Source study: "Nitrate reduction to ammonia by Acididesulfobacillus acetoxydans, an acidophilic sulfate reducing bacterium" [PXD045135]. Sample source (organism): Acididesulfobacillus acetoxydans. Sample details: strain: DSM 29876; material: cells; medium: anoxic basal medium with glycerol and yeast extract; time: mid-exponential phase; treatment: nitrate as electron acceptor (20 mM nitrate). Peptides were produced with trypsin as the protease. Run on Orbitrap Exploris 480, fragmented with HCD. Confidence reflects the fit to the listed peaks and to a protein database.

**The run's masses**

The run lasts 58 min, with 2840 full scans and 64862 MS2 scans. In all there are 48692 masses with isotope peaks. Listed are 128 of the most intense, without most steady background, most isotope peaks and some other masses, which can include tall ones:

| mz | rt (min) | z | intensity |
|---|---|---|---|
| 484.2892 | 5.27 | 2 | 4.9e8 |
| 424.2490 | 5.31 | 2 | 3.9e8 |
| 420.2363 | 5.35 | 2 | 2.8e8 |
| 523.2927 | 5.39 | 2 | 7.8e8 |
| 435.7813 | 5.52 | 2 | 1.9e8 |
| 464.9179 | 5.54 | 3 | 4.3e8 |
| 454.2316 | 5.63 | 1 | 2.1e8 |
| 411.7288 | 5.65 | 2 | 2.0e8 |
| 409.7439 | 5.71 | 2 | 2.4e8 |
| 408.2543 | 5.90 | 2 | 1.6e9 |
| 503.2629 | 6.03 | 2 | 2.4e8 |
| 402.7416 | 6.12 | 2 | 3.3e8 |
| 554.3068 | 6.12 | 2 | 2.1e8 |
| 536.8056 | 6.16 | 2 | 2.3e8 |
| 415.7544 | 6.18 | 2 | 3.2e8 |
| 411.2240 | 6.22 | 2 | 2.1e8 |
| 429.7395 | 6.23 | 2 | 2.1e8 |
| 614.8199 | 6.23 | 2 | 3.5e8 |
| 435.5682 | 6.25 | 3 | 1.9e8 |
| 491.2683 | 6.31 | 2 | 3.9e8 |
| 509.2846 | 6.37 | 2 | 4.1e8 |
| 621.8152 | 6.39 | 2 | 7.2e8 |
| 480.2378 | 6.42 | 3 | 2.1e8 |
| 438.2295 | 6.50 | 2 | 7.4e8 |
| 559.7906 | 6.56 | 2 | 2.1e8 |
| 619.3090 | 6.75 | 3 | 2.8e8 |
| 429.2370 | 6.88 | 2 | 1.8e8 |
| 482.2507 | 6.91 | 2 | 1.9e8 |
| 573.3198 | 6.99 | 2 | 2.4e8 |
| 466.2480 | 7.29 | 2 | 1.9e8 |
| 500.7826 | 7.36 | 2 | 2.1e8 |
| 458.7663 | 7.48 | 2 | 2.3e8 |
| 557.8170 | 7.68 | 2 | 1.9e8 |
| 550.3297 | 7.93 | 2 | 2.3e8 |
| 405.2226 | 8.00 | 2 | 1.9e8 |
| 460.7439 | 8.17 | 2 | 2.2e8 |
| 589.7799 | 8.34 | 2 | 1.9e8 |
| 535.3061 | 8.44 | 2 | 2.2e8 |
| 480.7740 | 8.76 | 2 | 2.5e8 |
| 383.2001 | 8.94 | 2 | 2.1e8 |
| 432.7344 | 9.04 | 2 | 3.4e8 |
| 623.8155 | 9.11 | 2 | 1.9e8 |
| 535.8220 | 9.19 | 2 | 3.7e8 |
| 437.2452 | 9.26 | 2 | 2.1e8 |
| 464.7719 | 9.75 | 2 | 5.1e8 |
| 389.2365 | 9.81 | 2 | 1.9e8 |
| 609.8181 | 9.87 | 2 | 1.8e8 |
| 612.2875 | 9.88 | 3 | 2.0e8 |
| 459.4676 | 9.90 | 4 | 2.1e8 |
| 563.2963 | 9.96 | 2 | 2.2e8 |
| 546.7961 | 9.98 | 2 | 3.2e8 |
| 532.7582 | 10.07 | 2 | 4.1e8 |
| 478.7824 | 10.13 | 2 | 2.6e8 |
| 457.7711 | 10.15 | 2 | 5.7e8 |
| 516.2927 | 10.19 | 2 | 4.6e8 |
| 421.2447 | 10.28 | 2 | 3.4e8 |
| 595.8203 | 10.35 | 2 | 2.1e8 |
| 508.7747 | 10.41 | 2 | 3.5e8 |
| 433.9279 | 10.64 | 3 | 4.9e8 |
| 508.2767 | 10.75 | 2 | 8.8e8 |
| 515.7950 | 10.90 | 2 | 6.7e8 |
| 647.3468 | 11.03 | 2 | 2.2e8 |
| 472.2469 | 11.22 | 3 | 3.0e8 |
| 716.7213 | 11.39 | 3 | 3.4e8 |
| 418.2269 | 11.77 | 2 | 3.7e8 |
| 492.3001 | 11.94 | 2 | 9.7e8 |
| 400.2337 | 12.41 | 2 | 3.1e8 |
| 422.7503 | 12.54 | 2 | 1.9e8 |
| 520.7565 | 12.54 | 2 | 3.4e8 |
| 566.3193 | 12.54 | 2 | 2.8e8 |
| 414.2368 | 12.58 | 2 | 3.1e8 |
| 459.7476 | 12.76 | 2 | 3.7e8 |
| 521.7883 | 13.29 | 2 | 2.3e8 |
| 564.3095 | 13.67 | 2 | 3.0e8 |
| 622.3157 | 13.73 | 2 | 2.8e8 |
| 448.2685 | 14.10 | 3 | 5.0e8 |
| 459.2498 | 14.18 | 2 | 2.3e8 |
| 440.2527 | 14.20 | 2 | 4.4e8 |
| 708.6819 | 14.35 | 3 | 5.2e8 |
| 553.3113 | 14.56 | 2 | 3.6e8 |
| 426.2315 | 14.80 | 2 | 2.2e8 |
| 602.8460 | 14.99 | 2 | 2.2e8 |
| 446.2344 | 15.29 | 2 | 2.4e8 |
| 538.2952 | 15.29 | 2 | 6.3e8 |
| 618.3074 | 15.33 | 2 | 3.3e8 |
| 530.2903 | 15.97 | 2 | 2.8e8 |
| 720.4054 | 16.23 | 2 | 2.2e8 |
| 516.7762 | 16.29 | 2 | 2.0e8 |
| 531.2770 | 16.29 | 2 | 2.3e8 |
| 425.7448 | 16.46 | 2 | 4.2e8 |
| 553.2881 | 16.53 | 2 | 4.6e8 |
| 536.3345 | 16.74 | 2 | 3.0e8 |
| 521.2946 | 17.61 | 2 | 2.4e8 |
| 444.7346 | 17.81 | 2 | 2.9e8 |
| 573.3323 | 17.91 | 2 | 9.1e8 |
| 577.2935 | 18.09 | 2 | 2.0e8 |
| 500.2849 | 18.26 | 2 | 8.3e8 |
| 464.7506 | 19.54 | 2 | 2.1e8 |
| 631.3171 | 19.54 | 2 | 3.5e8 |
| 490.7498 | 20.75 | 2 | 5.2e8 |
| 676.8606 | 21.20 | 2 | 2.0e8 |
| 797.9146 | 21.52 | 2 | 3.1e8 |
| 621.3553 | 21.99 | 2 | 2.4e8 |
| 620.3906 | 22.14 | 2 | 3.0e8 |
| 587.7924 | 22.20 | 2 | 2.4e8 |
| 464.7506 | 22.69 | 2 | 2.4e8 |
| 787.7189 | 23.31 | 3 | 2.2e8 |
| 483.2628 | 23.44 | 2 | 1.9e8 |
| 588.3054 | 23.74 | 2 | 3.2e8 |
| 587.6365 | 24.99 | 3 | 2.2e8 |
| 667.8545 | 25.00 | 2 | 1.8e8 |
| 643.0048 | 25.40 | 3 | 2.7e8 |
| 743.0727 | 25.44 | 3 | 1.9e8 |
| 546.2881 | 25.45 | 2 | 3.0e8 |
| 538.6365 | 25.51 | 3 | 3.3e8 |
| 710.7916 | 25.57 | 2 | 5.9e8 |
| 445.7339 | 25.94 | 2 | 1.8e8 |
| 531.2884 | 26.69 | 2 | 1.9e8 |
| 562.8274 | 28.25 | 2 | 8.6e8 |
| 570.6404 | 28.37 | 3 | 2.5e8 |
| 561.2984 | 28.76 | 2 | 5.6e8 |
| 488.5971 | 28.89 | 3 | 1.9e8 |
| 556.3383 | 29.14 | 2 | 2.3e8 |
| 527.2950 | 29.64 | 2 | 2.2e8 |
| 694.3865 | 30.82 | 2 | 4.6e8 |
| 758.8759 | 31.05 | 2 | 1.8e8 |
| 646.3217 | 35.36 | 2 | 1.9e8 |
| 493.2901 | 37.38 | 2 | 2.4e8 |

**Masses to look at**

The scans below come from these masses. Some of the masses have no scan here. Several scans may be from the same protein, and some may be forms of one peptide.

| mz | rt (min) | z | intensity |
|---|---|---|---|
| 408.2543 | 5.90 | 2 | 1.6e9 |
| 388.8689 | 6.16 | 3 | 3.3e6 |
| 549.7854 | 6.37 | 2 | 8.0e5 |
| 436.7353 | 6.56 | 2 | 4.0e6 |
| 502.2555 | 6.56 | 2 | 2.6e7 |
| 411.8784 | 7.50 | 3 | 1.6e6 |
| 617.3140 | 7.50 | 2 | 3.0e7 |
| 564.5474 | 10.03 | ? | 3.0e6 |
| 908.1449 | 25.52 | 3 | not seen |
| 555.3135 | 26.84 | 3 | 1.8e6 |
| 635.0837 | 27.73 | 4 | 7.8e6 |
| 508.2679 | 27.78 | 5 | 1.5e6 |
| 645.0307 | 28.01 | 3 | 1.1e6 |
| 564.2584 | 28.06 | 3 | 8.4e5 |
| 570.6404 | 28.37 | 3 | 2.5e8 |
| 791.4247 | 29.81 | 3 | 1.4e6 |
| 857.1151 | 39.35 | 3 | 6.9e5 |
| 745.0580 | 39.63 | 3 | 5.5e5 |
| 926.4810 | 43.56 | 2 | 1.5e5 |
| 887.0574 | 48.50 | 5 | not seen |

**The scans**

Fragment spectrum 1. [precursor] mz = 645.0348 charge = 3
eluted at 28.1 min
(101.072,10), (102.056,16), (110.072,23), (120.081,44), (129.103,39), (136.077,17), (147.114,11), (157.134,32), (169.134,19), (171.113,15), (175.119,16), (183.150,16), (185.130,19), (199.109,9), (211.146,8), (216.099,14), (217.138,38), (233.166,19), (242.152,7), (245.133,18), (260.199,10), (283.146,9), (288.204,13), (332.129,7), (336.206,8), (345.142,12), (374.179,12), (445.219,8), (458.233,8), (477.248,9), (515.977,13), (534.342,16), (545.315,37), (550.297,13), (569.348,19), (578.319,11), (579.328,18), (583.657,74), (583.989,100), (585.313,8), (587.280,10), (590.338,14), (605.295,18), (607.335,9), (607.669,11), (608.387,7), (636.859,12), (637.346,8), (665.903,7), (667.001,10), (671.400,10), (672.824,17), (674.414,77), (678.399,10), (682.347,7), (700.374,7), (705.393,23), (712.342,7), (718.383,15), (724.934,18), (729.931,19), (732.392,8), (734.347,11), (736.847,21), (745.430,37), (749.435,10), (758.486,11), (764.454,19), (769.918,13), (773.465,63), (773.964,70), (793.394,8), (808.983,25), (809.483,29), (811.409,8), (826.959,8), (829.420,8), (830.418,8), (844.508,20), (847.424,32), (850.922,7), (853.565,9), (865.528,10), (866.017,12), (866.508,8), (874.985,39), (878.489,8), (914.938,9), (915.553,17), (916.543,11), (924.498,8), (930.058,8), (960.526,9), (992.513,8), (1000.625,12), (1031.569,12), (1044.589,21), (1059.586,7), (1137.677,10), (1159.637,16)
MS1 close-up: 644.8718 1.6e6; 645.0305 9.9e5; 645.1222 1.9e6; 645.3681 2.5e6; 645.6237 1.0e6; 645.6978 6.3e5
What each peak is: 583.989 (y15+++ isotope), 583.657 (y15+++), 120.081 (immonium F), 874.985 (y15++), 157.134 (a2), 110.072 (immonium H), 705.393 (y12++), 185.130 (b2), 175.119 (y1), 102.056 (immonium E), 1159.637 (y10), 534.342 (y4), 769.918 (y13++), 288.204 (y2), 636.859 (y11++), 1031.569 (y9), 607.669 (y16+++ isotope), 101.072 (immonium Q), 671.400 (y5), 607.335 (y16+++), 336.206 (y5++), 700.374 (b13++)
Sequence: LAPLEHIQSTATHFVLR
Estimated probability: 99%
Source protein: AsnC protein (DEACI_1966, A0A8S0WGX5)
Likely co-fragmented peptide: IFSQELEIAPTPLHNKGTVLQLK, 4+, precursor 644.87. Ions: 147.114 (y1), 260.199 (y2), 605.295 (b5), 718.383 (b6), 758.486 (y7), 847.424 (b7), 1000.625 (y9), 1137.677 (y10)

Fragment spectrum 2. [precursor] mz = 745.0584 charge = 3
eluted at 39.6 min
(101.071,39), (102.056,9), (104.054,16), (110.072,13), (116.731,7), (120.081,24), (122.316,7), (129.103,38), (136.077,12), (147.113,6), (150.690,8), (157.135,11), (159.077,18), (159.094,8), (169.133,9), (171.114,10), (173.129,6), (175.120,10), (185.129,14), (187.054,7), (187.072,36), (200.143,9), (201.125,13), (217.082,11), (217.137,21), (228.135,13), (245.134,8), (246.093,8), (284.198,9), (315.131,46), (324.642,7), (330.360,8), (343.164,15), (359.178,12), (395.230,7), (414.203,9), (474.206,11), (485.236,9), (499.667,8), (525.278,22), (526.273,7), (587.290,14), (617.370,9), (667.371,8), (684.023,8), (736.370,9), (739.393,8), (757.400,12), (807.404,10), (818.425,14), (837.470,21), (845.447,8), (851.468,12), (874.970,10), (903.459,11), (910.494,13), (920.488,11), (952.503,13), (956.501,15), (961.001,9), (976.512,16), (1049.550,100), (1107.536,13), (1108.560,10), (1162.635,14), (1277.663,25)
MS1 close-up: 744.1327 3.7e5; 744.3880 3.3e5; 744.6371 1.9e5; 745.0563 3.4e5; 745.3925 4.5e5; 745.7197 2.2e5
What each peak is: 1049.550 (y9), 315.131 (b3), 101.071 (immonium Q), 129.103 (y1-H2O), 187.072 (b2), 1277.663 (y11), 120.081 (immonium F), 525.278 (y9++), 837.470 (y7), 217.137 (internal LM-CO), 159.077 (a2), 104.054 (immonium M), 956.501 (b9), 343.164 (internal NLD), 185.129 (internal AL), 1162.635 (y10), 818.425 (y14++), 228.135 (internal QV), 952.503 (y8), 910.494 (y16++), 359.178 (internal LMN), 474.206 (internal MNLD), 157.135 (internal AL-CO), 874.970 (y15++), 171.114 (internal VA), 284.198 (internal VAL), 102.056 (immonium E), 485.236 (b5), 414.203 (b4), 667.371 (y5), 245.134 (internal LM), 739.393 (precursor-NH3+++), 246.093 (internal MN), 147.113 (y1)
Sequence: GEQVALMNLDIPDGLMNKFK
Estimated probability: 99%
Source protein: Septum site-determining protein MinD (DEACI_0055, A0A8S0VVG4)

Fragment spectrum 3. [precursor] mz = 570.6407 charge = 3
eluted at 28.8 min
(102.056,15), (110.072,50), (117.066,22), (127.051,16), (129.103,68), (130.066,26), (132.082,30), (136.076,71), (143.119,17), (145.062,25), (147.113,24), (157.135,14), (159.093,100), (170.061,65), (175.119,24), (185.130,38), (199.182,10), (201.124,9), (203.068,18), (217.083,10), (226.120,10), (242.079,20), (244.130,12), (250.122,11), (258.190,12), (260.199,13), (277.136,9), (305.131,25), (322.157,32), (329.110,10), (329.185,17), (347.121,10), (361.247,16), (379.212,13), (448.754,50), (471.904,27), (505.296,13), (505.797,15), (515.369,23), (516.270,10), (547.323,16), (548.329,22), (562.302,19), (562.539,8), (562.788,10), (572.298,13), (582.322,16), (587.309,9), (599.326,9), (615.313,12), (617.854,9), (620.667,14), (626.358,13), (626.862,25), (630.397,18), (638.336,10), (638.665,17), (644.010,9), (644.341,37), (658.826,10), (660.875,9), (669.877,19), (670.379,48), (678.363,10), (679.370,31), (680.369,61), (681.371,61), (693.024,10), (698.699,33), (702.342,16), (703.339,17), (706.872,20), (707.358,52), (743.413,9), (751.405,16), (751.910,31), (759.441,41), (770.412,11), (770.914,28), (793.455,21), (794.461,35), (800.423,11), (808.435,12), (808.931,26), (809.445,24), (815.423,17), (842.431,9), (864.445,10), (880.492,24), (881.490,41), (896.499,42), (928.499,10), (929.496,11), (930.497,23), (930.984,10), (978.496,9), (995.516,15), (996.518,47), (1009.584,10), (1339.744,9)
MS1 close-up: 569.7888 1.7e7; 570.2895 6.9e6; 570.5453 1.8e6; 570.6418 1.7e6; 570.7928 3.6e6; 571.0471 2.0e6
What each peak is: 110.072 (immonium H), 185.130 (b2), 175.119 (y1), 815.423 (y7), 702.342 (y6), 102.056 (immonium E), 157.135 (a2), 379.212 (y3), 250.122 (y4-NH3++), 929.496 (y8 isotope), 516.270 (y4), 928.499 (y8), 587.309 (y5)
Sequence: IAIPSNGELLDAHFGR
Estimated probability: 90%
Source protein: Dinitrogenase iron-molybdenum cofactor (DEACI_1028, A0A8S0Y279)
Likely co-fragmented peptide: WYADKNYSELLHEDLKVR, 4+, precursor 570.55. Ions: 515.369 (y4), 630.397 (y5), 759.441 (y6), 896.499 (y7), 1009.584 (y8)

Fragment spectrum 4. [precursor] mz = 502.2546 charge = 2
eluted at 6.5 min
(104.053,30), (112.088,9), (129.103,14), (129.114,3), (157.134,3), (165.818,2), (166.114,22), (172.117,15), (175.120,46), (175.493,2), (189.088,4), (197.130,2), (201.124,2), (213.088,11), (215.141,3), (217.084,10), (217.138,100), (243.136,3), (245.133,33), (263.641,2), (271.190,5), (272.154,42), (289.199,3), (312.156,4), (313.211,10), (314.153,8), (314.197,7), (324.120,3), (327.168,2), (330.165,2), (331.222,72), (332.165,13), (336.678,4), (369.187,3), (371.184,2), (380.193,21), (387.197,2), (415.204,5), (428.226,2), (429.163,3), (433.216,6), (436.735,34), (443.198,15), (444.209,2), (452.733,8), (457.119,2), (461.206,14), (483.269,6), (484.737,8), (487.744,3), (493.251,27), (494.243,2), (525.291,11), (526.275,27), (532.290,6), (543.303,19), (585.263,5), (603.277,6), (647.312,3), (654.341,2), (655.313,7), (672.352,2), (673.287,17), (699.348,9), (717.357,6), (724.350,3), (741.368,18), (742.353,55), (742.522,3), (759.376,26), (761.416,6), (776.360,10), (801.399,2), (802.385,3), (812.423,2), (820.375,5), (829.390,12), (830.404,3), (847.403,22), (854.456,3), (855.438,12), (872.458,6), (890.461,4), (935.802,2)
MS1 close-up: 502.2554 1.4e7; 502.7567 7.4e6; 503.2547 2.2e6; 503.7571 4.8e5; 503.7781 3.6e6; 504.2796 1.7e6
What each peak is: 217.138 (a2), 331.222 (y2), 742.353 (y6-NH3), 175.120 (y1), 272.154 (y4++), 436.735 (y7++), 245.133 (b2), 104.053 (immonium M), 493.251 (precursor-H2O++), 526.275 (y4-NH3), 759.376 (y6), 380.193 (y6++), 543.303 (y4), 741.368 (y6-H2O), 673.287 (b6), 443.198 (b4-H2O), 461.206 (b4), 332.165 (b3), 855.438 (y7-NH3), 829.390 (b7), 525.291 (y4-H2O), 213.088 (internal PD), 217.084 (internal SE), 313.211 (y2-H2O), 112.088 (immonium R-NH3), 314.153 (b3-H2O), 314.197 (y2-NH3), 655.313 (y5-NH3), 872.458 (y7), 433.216 (a4), 415.204 (b7++), 336.678 (y5++), 189.088 (internal SE-CO), 312.156 (internal LSE-H2O), 369.187 (internal PDR), 429.163 (internal SEPD), 854.456 (y7-H2O), 129.114 (immonium R), 330.165 (internal LSE), 428.226 (y7-NH3++), 672.352 (y5), 654.341 (y5-H2O), 801.399 (a7), 201.124 (internal LS), 371.184 (y6-H2O++), 263.641 (y4-NH3++)
Sequence: MLSEPDRR
Estimated probability: 99%
Source protein: AsnC protein (DEACI_1966, A0A8S0WGX5)

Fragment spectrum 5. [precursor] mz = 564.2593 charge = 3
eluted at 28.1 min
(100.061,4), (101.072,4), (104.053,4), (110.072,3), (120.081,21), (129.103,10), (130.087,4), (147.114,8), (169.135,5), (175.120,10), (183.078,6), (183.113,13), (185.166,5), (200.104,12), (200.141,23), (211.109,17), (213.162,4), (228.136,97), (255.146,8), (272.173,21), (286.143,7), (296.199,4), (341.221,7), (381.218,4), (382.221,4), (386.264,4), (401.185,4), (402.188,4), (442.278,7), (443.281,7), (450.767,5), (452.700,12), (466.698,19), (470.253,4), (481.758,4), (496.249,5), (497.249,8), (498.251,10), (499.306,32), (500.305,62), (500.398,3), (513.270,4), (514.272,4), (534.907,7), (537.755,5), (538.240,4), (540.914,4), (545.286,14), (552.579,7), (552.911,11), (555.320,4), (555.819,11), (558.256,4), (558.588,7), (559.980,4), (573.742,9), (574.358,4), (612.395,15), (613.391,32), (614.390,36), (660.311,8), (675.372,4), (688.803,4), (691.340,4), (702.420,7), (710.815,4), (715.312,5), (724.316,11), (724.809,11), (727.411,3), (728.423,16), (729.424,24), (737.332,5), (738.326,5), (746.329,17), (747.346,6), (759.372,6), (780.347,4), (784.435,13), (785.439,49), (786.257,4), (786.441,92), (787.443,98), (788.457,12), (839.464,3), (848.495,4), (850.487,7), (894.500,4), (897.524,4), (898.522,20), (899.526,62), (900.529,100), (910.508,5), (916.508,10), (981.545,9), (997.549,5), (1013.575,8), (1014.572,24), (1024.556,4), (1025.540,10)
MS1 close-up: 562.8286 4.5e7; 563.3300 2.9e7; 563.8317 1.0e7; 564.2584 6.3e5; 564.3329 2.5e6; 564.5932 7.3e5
What each peak is: 120.081 (immonium F), 746.329 (y13++), 545.286 (y5), 200.104 (b2), 175.120 (y1), 660.311 (y6), 558.588 (precursor-NH3+++), 183.078 (b2-NH3), 759.372 (y7), 737.332 (y13-H2O++), 101.072 (immonium Q), 558.256 (precursor-H2O+++), 710.815 (y12++), 470.253 (y4-H2O), 401.185 (b4-NH3)
Sequence: AQAFTVFEVDGNQAR with a calcium ion in place of two protons (+37.947 Da); the site is not settled
Estimated probability: 30%
Source protein: Dinitrogenase iron-molybdenum cofactor (DEACI_1028, A0A8S0Y279), if the peptide is right

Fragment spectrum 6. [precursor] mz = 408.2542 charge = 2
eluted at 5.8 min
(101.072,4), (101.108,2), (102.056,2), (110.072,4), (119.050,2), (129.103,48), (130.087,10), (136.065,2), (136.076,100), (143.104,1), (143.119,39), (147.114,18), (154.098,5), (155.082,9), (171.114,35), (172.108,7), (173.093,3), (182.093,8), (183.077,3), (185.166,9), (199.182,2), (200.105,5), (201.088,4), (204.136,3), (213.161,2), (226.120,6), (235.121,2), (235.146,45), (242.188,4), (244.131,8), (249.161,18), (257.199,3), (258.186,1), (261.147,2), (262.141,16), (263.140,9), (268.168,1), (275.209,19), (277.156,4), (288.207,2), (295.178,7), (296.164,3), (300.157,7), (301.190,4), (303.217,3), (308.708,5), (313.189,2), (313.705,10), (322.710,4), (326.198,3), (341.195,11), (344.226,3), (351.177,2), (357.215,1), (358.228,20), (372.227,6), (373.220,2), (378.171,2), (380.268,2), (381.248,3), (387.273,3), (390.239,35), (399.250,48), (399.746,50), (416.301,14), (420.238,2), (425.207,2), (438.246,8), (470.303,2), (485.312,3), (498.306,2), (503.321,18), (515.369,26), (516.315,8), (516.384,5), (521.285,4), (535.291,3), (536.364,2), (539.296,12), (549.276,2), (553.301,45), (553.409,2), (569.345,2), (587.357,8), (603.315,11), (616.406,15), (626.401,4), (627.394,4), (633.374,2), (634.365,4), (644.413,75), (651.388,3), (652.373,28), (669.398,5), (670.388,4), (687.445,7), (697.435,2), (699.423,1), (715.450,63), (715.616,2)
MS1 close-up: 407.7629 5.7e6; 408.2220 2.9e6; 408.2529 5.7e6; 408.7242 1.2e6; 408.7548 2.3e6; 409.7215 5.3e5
What each peak is: 399.746 (precursor-NH3++), 129.103 (y1-H2O), 399.250 (precursor-H2O++), 390.239 (y3), 652.373 (b6-NH3), 503.321 (y4), 147.114 (y1), 262.141 (y2), 616.406 (y5), 130.087 (y1-NH3), 182.093 (b2-H2O), 244.131 (y2-H2O), 172.108 (a2), 687.445 (y6), 295.178 (b3-H2O), 372.227 (y3-H2O), 308.708 (y5++), 669.398 (b6), 200.105 (b2), 101.072 (a1), 183.077 (b2-NH3), 651.388 (b6-H2O), 485.312 (y4-H2O), 296.164 (b3-NH3), 344.226 (y6++), 326.198 (b6-H2O++), 470.303 (internal LIKD), 536.364 (b5-H2O), 101.108 (immonium K), 313.189 (b3), 357.215 (internal IKD)
Sequence: QALIKDK
Estimated probability: 99%
Source protein: Septum site-determining protein MinD (DEACI_0055, A0A8S0VVG4)

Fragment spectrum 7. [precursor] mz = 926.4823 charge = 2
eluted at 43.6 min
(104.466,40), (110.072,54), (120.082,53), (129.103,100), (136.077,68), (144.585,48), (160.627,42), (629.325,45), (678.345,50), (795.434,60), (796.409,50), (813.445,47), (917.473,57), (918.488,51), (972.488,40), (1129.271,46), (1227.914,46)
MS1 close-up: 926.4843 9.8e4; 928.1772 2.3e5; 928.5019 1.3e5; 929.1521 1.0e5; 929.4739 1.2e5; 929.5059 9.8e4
What each peak is: none made
Sequence: not identified

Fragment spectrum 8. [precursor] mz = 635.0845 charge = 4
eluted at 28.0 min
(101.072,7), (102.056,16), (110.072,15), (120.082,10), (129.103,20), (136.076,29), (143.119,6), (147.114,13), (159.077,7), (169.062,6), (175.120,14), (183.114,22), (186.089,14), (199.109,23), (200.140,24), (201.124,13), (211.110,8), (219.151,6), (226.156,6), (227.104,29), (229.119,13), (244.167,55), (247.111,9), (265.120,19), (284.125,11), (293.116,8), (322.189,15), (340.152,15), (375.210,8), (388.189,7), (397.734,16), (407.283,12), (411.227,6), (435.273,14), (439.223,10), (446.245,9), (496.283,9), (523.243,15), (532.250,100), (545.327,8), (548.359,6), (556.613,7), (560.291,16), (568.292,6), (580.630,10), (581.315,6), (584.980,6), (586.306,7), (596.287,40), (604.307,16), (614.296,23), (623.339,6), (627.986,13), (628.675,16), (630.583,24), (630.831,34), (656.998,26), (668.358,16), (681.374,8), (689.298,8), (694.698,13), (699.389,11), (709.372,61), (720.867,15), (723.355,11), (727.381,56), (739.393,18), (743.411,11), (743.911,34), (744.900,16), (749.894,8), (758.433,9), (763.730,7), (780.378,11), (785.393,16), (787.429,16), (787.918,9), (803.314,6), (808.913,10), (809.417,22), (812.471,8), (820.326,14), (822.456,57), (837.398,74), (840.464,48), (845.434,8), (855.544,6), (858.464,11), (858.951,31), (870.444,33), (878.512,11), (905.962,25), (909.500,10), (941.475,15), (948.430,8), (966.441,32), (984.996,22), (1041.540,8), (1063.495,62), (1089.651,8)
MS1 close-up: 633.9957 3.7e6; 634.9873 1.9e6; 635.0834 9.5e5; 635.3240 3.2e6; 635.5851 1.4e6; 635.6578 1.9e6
What each peak is: 630.831 (precursor-NH3++++), 870.444 (y15++), 656.998 (y18+++), 905.962 (y16++), 200.140 (a2), 630.583 (precursor-H2O++++), 984.996 (y18++), 739.393 (y6), 102.056 (immonium E), 785.393 (y13++), 604.307 (y16+++), 668.358 (y5), 340.152 (b3-NH3), 941.475 (y17++), 720.867 (y12++), 110.072 (immonium H), 175.120 (y1), 627.986 (y17+++), 694.698 (y19+++), 120.082 (immonium F), 580.630 (y15+++), 909.500 (y8), 439.223 (b4-NH3), 446.245 (y8-H2O++), 211.110 (b2-NH3), 1041.540 (y19++), 101.072 (a1), 581.315 (y4)
Sequence: QVEVLSAAGLEHQHEGLASMFKR
Estimated probability: 99%
Source protein: Dinitrogenase iron-molybdenum cofactor (DEACI_1028, A0A8S0Y279)
Likely co-fragmented peptide: EYLAHLIPEGGYNAMPK, 3+, precursor 634.99. Ions: 147.114 (y1), 244.167 (y2), 293.116 (b2), 375.210 (y3), 560.291 (y5), 614.296 (b5), 723.355 (y6), 727.381 (b6), 780.378 (y7), 837.398 (y8), 840.464 (b7), 966.441 (y9), 1063.495 (y10)

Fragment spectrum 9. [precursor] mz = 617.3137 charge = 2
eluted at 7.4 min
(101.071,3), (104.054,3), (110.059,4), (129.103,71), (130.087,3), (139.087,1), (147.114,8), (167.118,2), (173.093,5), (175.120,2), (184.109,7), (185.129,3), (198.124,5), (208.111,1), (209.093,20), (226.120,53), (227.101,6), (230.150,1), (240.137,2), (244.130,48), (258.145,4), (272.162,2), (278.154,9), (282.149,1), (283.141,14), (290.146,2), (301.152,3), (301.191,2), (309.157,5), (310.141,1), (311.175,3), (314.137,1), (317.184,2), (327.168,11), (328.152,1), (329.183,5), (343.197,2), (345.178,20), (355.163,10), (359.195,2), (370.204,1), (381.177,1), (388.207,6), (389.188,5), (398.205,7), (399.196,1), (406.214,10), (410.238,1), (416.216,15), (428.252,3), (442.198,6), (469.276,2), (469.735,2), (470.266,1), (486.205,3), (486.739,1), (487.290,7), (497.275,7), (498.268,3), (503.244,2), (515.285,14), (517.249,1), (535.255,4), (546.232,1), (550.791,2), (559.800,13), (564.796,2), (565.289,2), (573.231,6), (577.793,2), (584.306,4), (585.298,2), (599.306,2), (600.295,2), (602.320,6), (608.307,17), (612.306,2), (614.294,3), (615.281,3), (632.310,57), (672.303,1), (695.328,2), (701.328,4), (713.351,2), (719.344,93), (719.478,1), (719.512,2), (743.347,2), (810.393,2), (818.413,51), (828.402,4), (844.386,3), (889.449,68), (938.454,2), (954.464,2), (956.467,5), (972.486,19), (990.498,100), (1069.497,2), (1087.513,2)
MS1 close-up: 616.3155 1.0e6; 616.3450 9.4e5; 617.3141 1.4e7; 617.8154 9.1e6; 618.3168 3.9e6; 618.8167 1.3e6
What each peak is: 990.498 (y9), 719.344 (y6), 129.103 (y1-H2O), 889.449 (y8), 632.310 (y5), 226.120 (b2-H2O), 818.413 (y7), 244.130 (b2), 345.178 (b3), 972.486 (y9-H2O), 608.307 (precursor-H2O++), 416.216 (b4), 515.285 (b5), 559.800 (y10++), 327.168 (b3-H2O), 406.214 (y3), 355.163 (internal PEQ), 278.154 (y2), 147.114 (y1), 487.290 (a5), 398.205 (b4-H2O), 497.275 (b5-H2O), 442.198 (internal SPEQ), 602.320 (b6), 227.101 (b2-NH3), 389.188 (y3-NH3), 956.467 (b9), 173.093 (internal TA), 701.328 (y6-H2O), 535.255 (y4), 584.306 (b6-H2O), 258.145 (b5++), 614.294 (y5-H2O), 104.054 (immonium M), 130.087 (y1-NH3), 615.281 (y5-NH3), 101.071 (immonium Q), 486.205 (internal PEQM), 272.162 (internal TAV), 1087.513 (b10), 550.791 (y10-H2O++), 938.454 (b9-H2O), 359.195 (internal TAVS), 317.184 (a3), 1069.497 (b10-H2O), 469.735 (b9-H2O++), 328.152 (b3-NH3), 517.249 (y4-H2O), 314.137 (internal SPE), 230.150 (internal KT)
Sequence: DKTAVSPEQMK
Estimated probability: 99%
Source protein: Septum site-determining protein MinD (DEACI_0055, A0A8S0VVG4)

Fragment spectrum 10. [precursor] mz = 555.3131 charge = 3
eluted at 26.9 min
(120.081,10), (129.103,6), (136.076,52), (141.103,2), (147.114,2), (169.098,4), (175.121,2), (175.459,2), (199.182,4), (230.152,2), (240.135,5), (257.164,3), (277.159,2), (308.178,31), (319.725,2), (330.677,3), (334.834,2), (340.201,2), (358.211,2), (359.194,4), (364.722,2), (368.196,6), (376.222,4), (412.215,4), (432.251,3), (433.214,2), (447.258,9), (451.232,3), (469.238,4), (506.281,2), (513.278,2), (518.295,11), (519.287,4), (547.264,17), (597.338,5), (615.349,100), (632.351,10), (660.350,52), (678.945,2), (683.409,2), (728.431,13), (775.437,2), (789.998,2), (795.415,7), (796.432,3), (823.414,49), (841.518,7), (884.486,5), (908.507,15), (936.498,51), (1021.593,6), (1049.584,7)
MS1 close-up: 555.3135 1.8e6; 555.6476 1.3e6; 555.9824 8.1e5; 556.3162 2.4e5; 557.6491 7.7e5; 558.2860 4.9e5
What each peak is: 615.349 (y6), 136.076 (immonium Y), 660.350 (b5), 936.498 (b7), 823.414 (b6), 308.178 (y6++), 547.264 (b4), 908.507 (a7), 728.431 (y7), 518.295 (y5), 120.081 (immonium F), 632.351 (a5), 447.258 (y4), 841.518 (y8), 795.415 (a6), 1049.584 (b8), 368.196 (internal PAAQ), 1021.593 (a8), 129.103 (y1-H2O), 597.338 (y6-H2O), 240.135 (internal PAA), 359.194 (y3-NH3), 376.222 (y3), 169.098 (internal PA), 412.215 (b6++), 330.677 (b5++), 358.211 (y3-H2O), 141.103 (internal PA-CO), 147.114 (y1), 364.722 (y7++), 230.152 (y2-H2O)
Sequence: RFENLYLLPAAQTK
Estimated probability: 99%
Source protein: Septum site-determining protein MinD (DEACI_0055, A0A8S0VVG4)

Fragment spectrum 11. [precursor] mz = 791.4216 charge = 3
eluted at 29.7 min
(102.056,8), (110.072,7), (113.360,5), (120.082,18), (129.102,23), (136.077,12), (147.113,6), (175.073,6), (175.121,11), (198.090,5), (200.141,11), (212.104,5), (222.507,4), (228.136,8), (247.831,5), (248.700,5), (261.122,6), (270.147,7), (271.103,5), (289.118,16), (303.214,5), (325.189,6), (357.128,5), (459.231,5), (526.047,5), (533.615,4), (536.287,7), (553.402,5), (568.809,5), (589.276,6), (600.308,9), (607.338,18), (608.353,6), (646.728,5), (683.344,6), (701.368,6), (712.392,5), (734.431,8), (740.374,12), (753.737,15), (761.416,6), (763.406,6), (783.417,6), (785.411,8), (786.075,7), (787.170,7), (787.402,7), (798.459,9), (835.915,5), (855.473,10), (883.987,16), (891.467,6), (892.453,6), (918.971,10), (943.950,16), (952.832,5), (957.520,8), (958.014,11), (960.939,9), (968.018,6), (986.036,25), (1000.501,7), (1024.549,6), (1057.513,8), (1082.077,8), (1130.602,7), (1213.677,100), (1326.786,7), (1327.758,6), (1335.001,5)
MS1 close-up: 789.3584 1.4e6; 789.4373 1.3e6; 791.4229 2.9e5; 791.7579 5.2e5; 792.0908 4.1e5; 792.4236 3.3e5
What each peak is: 1213.677 (y10), 986.036 (y19++), 607.338 (y10++), 120.082 (immonium F), 289.118 (b3), 883.987 (y17++), 175.121 (y1), 958.014 (y18++ isotope), 855.473 (y16++), 798.459 (y14++), 102.056 (immonium E), 785.411 (precursor-H2O+++), 957.520 (y18++), 270.147 (internal PAT), 175.073 (b2), 261.122 (a3), 303.214 (y2), 271.103 (b3-H2O), 212.104 (internal GGP)
Sequence: SSNLGFGGGPATIPLMQNEVVKR
Estimated probability: 90%
Source protein: Chromate transporter (DEACI_4022, A0A8S0WA71)

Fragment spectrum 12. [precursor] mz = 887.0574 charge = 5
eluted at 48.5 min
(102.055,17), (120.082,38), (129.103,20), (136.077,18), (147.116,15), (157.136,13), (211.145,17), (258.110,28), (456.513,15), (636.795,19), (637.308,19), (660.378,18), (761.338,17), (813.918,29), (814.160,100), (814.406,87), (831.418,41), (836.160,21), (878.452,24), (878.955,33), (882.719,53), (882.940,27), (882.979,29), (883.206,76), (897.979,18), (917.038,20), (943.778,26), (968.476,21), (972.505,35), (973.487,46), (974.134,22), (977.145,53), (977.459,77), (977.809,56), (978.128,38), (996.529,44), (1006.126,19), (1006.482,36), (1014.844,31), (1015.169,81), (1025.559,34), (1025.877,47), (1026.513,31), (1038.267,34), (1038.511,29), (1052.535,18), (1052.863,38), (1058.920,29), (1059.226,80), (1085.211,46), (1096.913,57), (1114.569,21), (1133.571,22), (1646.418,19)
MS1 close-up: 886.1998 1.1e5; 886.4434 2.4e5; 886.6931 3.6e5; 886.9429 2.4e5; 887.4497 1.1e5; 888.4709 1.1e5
What each peak is: none made
Sequence: no reliable match

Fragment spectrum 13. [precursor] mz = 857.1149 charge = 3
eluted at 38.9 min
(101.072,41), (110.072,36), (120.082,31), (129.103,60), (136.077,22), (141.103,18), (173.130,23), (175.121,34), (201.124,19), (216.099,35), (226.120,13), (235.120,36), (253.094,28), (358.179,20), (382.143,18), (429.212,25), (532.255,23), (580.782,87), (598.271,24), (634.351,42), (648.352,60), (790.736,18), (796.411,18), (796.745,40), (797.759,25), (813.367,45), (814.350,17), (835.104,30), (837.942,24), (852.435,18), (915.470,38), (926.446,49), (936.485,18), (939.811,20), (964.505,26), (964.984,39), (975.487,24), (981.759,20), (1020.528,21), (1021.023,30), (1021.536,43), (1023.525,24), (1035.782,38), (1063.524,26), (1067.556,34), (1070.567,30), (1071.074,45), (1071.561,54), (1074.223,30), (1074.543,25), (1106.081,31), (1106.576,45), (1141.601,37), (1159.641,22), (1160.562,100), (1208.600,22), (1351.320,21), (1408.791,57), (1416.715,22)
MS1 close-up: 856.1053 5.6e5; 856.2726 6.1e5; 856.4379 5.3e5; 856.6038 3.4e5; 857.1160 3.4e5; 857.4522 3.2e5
What each peak is: none made
Sequence: unknown

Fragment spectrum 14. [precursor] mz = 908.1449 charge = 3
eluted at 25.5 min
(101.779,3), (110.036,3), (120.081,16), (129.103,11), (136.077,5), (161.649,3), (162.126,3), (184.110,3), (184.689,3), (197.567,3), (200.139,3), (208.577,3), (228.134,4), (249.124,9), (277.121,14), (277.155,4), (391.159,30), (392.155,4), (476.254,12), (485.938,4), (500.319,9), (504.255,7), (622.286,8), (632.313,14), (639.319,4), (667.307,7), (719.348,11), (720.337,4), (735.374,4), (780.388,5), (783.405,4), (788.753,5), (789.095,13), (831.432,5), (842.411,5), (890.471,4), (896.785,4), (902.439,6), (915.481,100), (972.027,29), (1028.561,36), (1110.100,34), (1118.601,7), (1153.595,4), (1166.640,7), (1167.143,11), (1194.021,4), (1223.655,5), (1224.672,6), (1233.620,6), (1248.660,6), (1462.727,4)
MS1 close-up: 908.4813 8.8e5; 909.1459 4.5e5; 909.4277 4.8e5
What each peak is: 915.481 (y17++), 1028.561 (y19++), 1110.100 (y20++), 391.159 (b3), 972.027 (y18++), 120.081 (immonium F), 632.313 (y5), 277.121 (b2), 476.254 (a4), 719.348 (y6), 1167.143 (y21++ isotope), 129.103 (y1-H2O), 249.124 (a2), 1118.601 (y10), 667.307 (b5), 1166.640 (y21++), 504.255 (b4), 1233.620 (y11), 136.077 (immonium Y), 1223.655 (y22++), 831.432 (y15++), 780.388 (b6), 639.319 (a5), 228.134 (internal NL), 277.155 (internal LY), 200.139 (internal NL-CO)
Sequence: FENLYLLPAAQTKDKTAVSPEQMK
Estimated probability: 90%
Source protein: Septum site-determining protein MinD (DEACI_0055, A0A8S0VVG4)

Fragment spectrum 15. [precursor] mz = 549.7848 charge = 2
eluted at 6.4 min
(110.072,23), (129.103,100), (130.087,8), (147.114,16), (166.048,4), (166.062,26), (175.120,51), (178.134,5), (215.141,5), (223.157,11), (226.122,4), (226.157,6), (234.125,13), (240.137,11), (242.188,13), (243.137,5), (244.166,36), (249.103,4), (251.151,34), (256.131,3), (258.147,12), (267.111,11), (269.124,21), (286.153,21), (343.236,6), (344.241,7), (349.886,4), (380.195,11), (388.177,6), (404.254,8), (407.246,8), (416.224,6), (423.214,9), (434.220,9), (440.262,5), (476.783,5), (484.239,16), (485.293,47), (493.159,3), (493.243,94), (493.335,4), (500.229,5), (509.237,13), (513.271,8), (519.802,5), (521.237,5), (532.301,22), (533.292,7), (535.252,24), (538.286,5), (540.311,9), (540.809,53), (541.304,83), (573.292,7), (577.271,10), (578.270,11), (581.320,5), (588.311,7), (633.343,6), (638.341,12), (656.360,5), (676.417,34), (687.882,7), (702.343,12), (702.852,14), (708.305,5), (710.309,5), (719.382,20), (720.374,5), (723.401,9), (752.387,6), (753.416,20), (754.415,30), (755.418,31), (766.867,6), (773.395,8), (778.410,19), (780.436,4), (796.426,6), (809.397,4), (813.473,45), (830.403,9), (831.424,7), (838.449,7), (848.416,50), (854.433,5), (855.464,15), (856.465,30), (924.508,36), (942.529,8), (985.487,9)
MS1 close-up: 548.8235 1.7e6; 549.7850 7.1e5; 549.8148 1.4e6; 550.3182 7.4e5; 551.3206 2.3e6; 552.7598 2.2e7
What each peak is: 129.103 (y1-H2O), 493.243 (y7++), 848.416 (y6), 251.151 (b2), 110.072 (immonium H), 719.382 (y5), 147.114 (y1), 484.239 (y7-H2O++), 702.343 (y5-NH3), 258.147 (y2-H2O), 380.195 (b3), 223.157 (a2), 830.403 (y6-H2O), 985.487 (y7), 130.087 (y1-NH3), 404.254 (y3), 533.292 (y4)
Sequence: IHEWEKEK
Estimated probability: 99%
Source protein: AsnC protein (DEACI_1966, A0A8S0WGX5)

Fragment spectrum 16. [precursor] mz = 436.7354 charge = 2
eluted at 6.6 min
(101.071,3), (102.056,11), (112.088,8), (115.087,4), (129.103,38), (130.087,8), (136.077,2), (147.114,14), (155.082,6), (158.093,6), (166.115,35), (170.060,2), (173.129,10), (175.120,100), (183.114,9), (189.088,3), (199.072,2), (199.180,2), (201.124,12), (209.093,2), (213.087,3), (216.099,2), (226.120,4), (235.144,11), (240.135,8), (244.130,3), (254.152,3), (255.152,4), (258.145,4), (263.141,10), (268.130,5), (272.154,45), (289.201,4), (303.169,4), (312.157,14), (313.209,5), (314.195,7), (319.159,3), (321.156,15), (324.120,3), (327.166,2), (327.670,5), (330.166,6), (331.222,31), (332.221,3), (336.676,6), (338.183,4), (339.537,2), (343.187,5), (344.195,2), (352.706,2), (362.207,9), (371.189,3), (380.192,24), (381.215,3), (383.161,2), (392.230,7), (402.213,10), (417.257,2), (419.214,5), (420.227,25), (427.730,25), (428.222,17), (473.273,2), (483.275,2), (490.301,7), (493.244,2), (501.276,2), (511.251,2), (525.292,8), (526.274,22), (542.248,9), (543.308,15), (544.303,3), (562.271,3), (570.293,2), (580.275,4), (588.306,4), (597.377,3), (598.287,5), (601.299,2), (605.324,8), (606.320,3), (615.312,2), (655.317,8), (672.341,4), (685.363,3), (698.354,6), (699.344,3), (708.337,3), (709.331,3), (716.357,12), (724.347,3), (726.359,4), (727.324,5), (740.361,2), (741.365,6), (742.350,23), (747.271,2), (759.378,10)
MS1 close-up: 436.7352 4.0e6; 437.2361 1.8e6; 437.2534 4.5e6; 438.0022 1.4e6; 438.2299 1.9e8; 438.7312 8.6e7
Against scan 4, this peptide measures about 131.04 Da lighter. The peaks in common include scan 4's y1, y2, y4, y4++, y5, y5++, y6 and y6++. Moved by the same mass: scan 4's b3 to 201.124 (b2 here), b4 to 330.166 (b3 here), b6 to 542.248 (b5 here), b7 to 698.354 (b6 here).
What each peak is: 175.120 (y1), 272.154 (y4++), 331.222 (y2), 427.730 (precursor-H2O++), 380.192 (y6++), 742.350 (y6-NH3), 526.274 (y4-NH3), 428.222 (precursor-NH3++), 543.308 (y4), 312.157 (b3-H2O), 201.124 (b2), 102.056 (immonium E), 173.129 (a2), 759.378 (y6), 183.114 (b2-H2O), 542.248 (b5), 112.088 (immonium R-NH3), 655.317 (y5-NH3), 525.292 (y4-H2O), 314.195 (y2-NH3), 158.093 (y1-NH3), 698.354 (b6), 741.365 (y6-H2O), 330.166 (b3), 336.676 (y5++), 327.670 (y5-H2O++), 313.209 (y2-H2O), 672.341 (y5), 213.087 (internal PD), 371.189 (y6-H2O++)
Sequence: LSEPDRR
Estimated probability: 99%
Source protein: AsnC protein (DEACI_1966, A0A8S0WGX5)

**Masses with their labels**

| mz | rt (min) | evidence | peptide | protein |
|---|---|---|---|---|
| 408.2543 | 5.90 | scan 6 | QALIKDK | Septum site-determining protein MinD (A0A8S0VVG4) |
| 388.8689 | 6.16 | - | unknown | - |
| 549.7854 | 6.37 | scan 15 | IHEWEKEK | AsnC protein (A0A8S0WGX5) |
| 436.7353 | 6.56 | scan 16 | LSEPDRR | AsnC protein (A0A8S0WGX5) |
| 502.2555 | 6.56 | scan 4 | MLSEPDRR | AsnC protein (A0A8S0WGX5) |
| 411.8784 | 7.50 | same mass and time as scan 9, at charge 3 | DKTAVSPEQMK | Septum site-determining protein MinD (A0A8S0VVG4) |
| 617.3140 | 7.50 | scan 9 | DKTAVSPEQMK | Septum site-determining protein MinD (A0A8S0VVG4) |
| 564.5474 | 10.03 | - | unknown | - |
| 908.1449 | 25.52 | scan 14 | FENLYLLPAAQTKDKTAVSPEQMK | Septum site-determining protein MinD (A0A8S0VVG4) |
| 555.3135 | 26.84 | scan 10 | RFENLYLLPAAQTK | Septum site-determining protein MinD (A0A8S0VVG4) |
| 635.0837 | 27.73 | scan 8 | QVEVLSAAGLEHQHEGLASMFKR | Dinitrogenase iron-molybdenum cofactor (A0A8S0Y279) |
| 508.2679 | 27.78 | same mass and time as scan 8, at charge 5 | QVEVLSAAGLEHQHEGLASMFKR | Dinitrogenase iron-molybdenum cofactor (A0A8S0Y279) |
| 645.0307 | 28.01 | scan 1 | LAPLEHIQSTATHFVLR | AsnC protein (A0A8S0WGX5) |
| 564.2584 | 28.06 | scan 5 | AQAFTVFEVDGNQAR with a calcium ion in place of two protons (+37.947 Da); the site is not settled (only a guess) | Dinitrogenase iron-molybdenum cofactor (A0A8S0Y279), if the peptide is right |
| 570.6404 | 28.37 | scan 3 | IAIPSNGELLDAHFGR | Dinitrogenase iron-molybdenum cofactor (A0A8S0Y279) |
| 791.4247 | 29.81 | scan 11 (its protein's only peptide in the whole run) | SSNLGFGGGPATIPLMQNEVVKR | Chromate transporter (A0A8S0WA71) (rests on one peptide) |
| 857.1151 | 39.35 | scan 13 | unknown | - |
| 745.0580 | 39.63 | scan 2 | GEQVALMNLDIPDGLMNKFK | Septum site-determining protein MinD (A0A8S0VVG4) |
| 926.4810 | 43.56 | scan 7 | unknown | - |
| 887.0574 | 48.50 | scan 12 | unknown | - |

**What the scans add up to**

- Scans 1, 4, 15 and 16: 4 peptides of AsnC protein (DEACI_1966, A0A8S0WGX5). These scans cover residues 1-8, 39-46 and 126-142 of its 165 residues.
- Scans 2, 6, 9, 10 and 14: 5 peptides of Septum site-determining protein MinD (DEACI_0055, A0A8S0VVG4). These scans cover residues 72-103 and 239-258 of its 264 residues.
- Scans 3 and 8: 2 peptides of Dinitrogenase iron-molybdenum cofactor (DEACI_1028, A0A8S0Y279). These scans cover residues 6-21 and 37-59 of its 118 residues. Scan 5 may belong here too.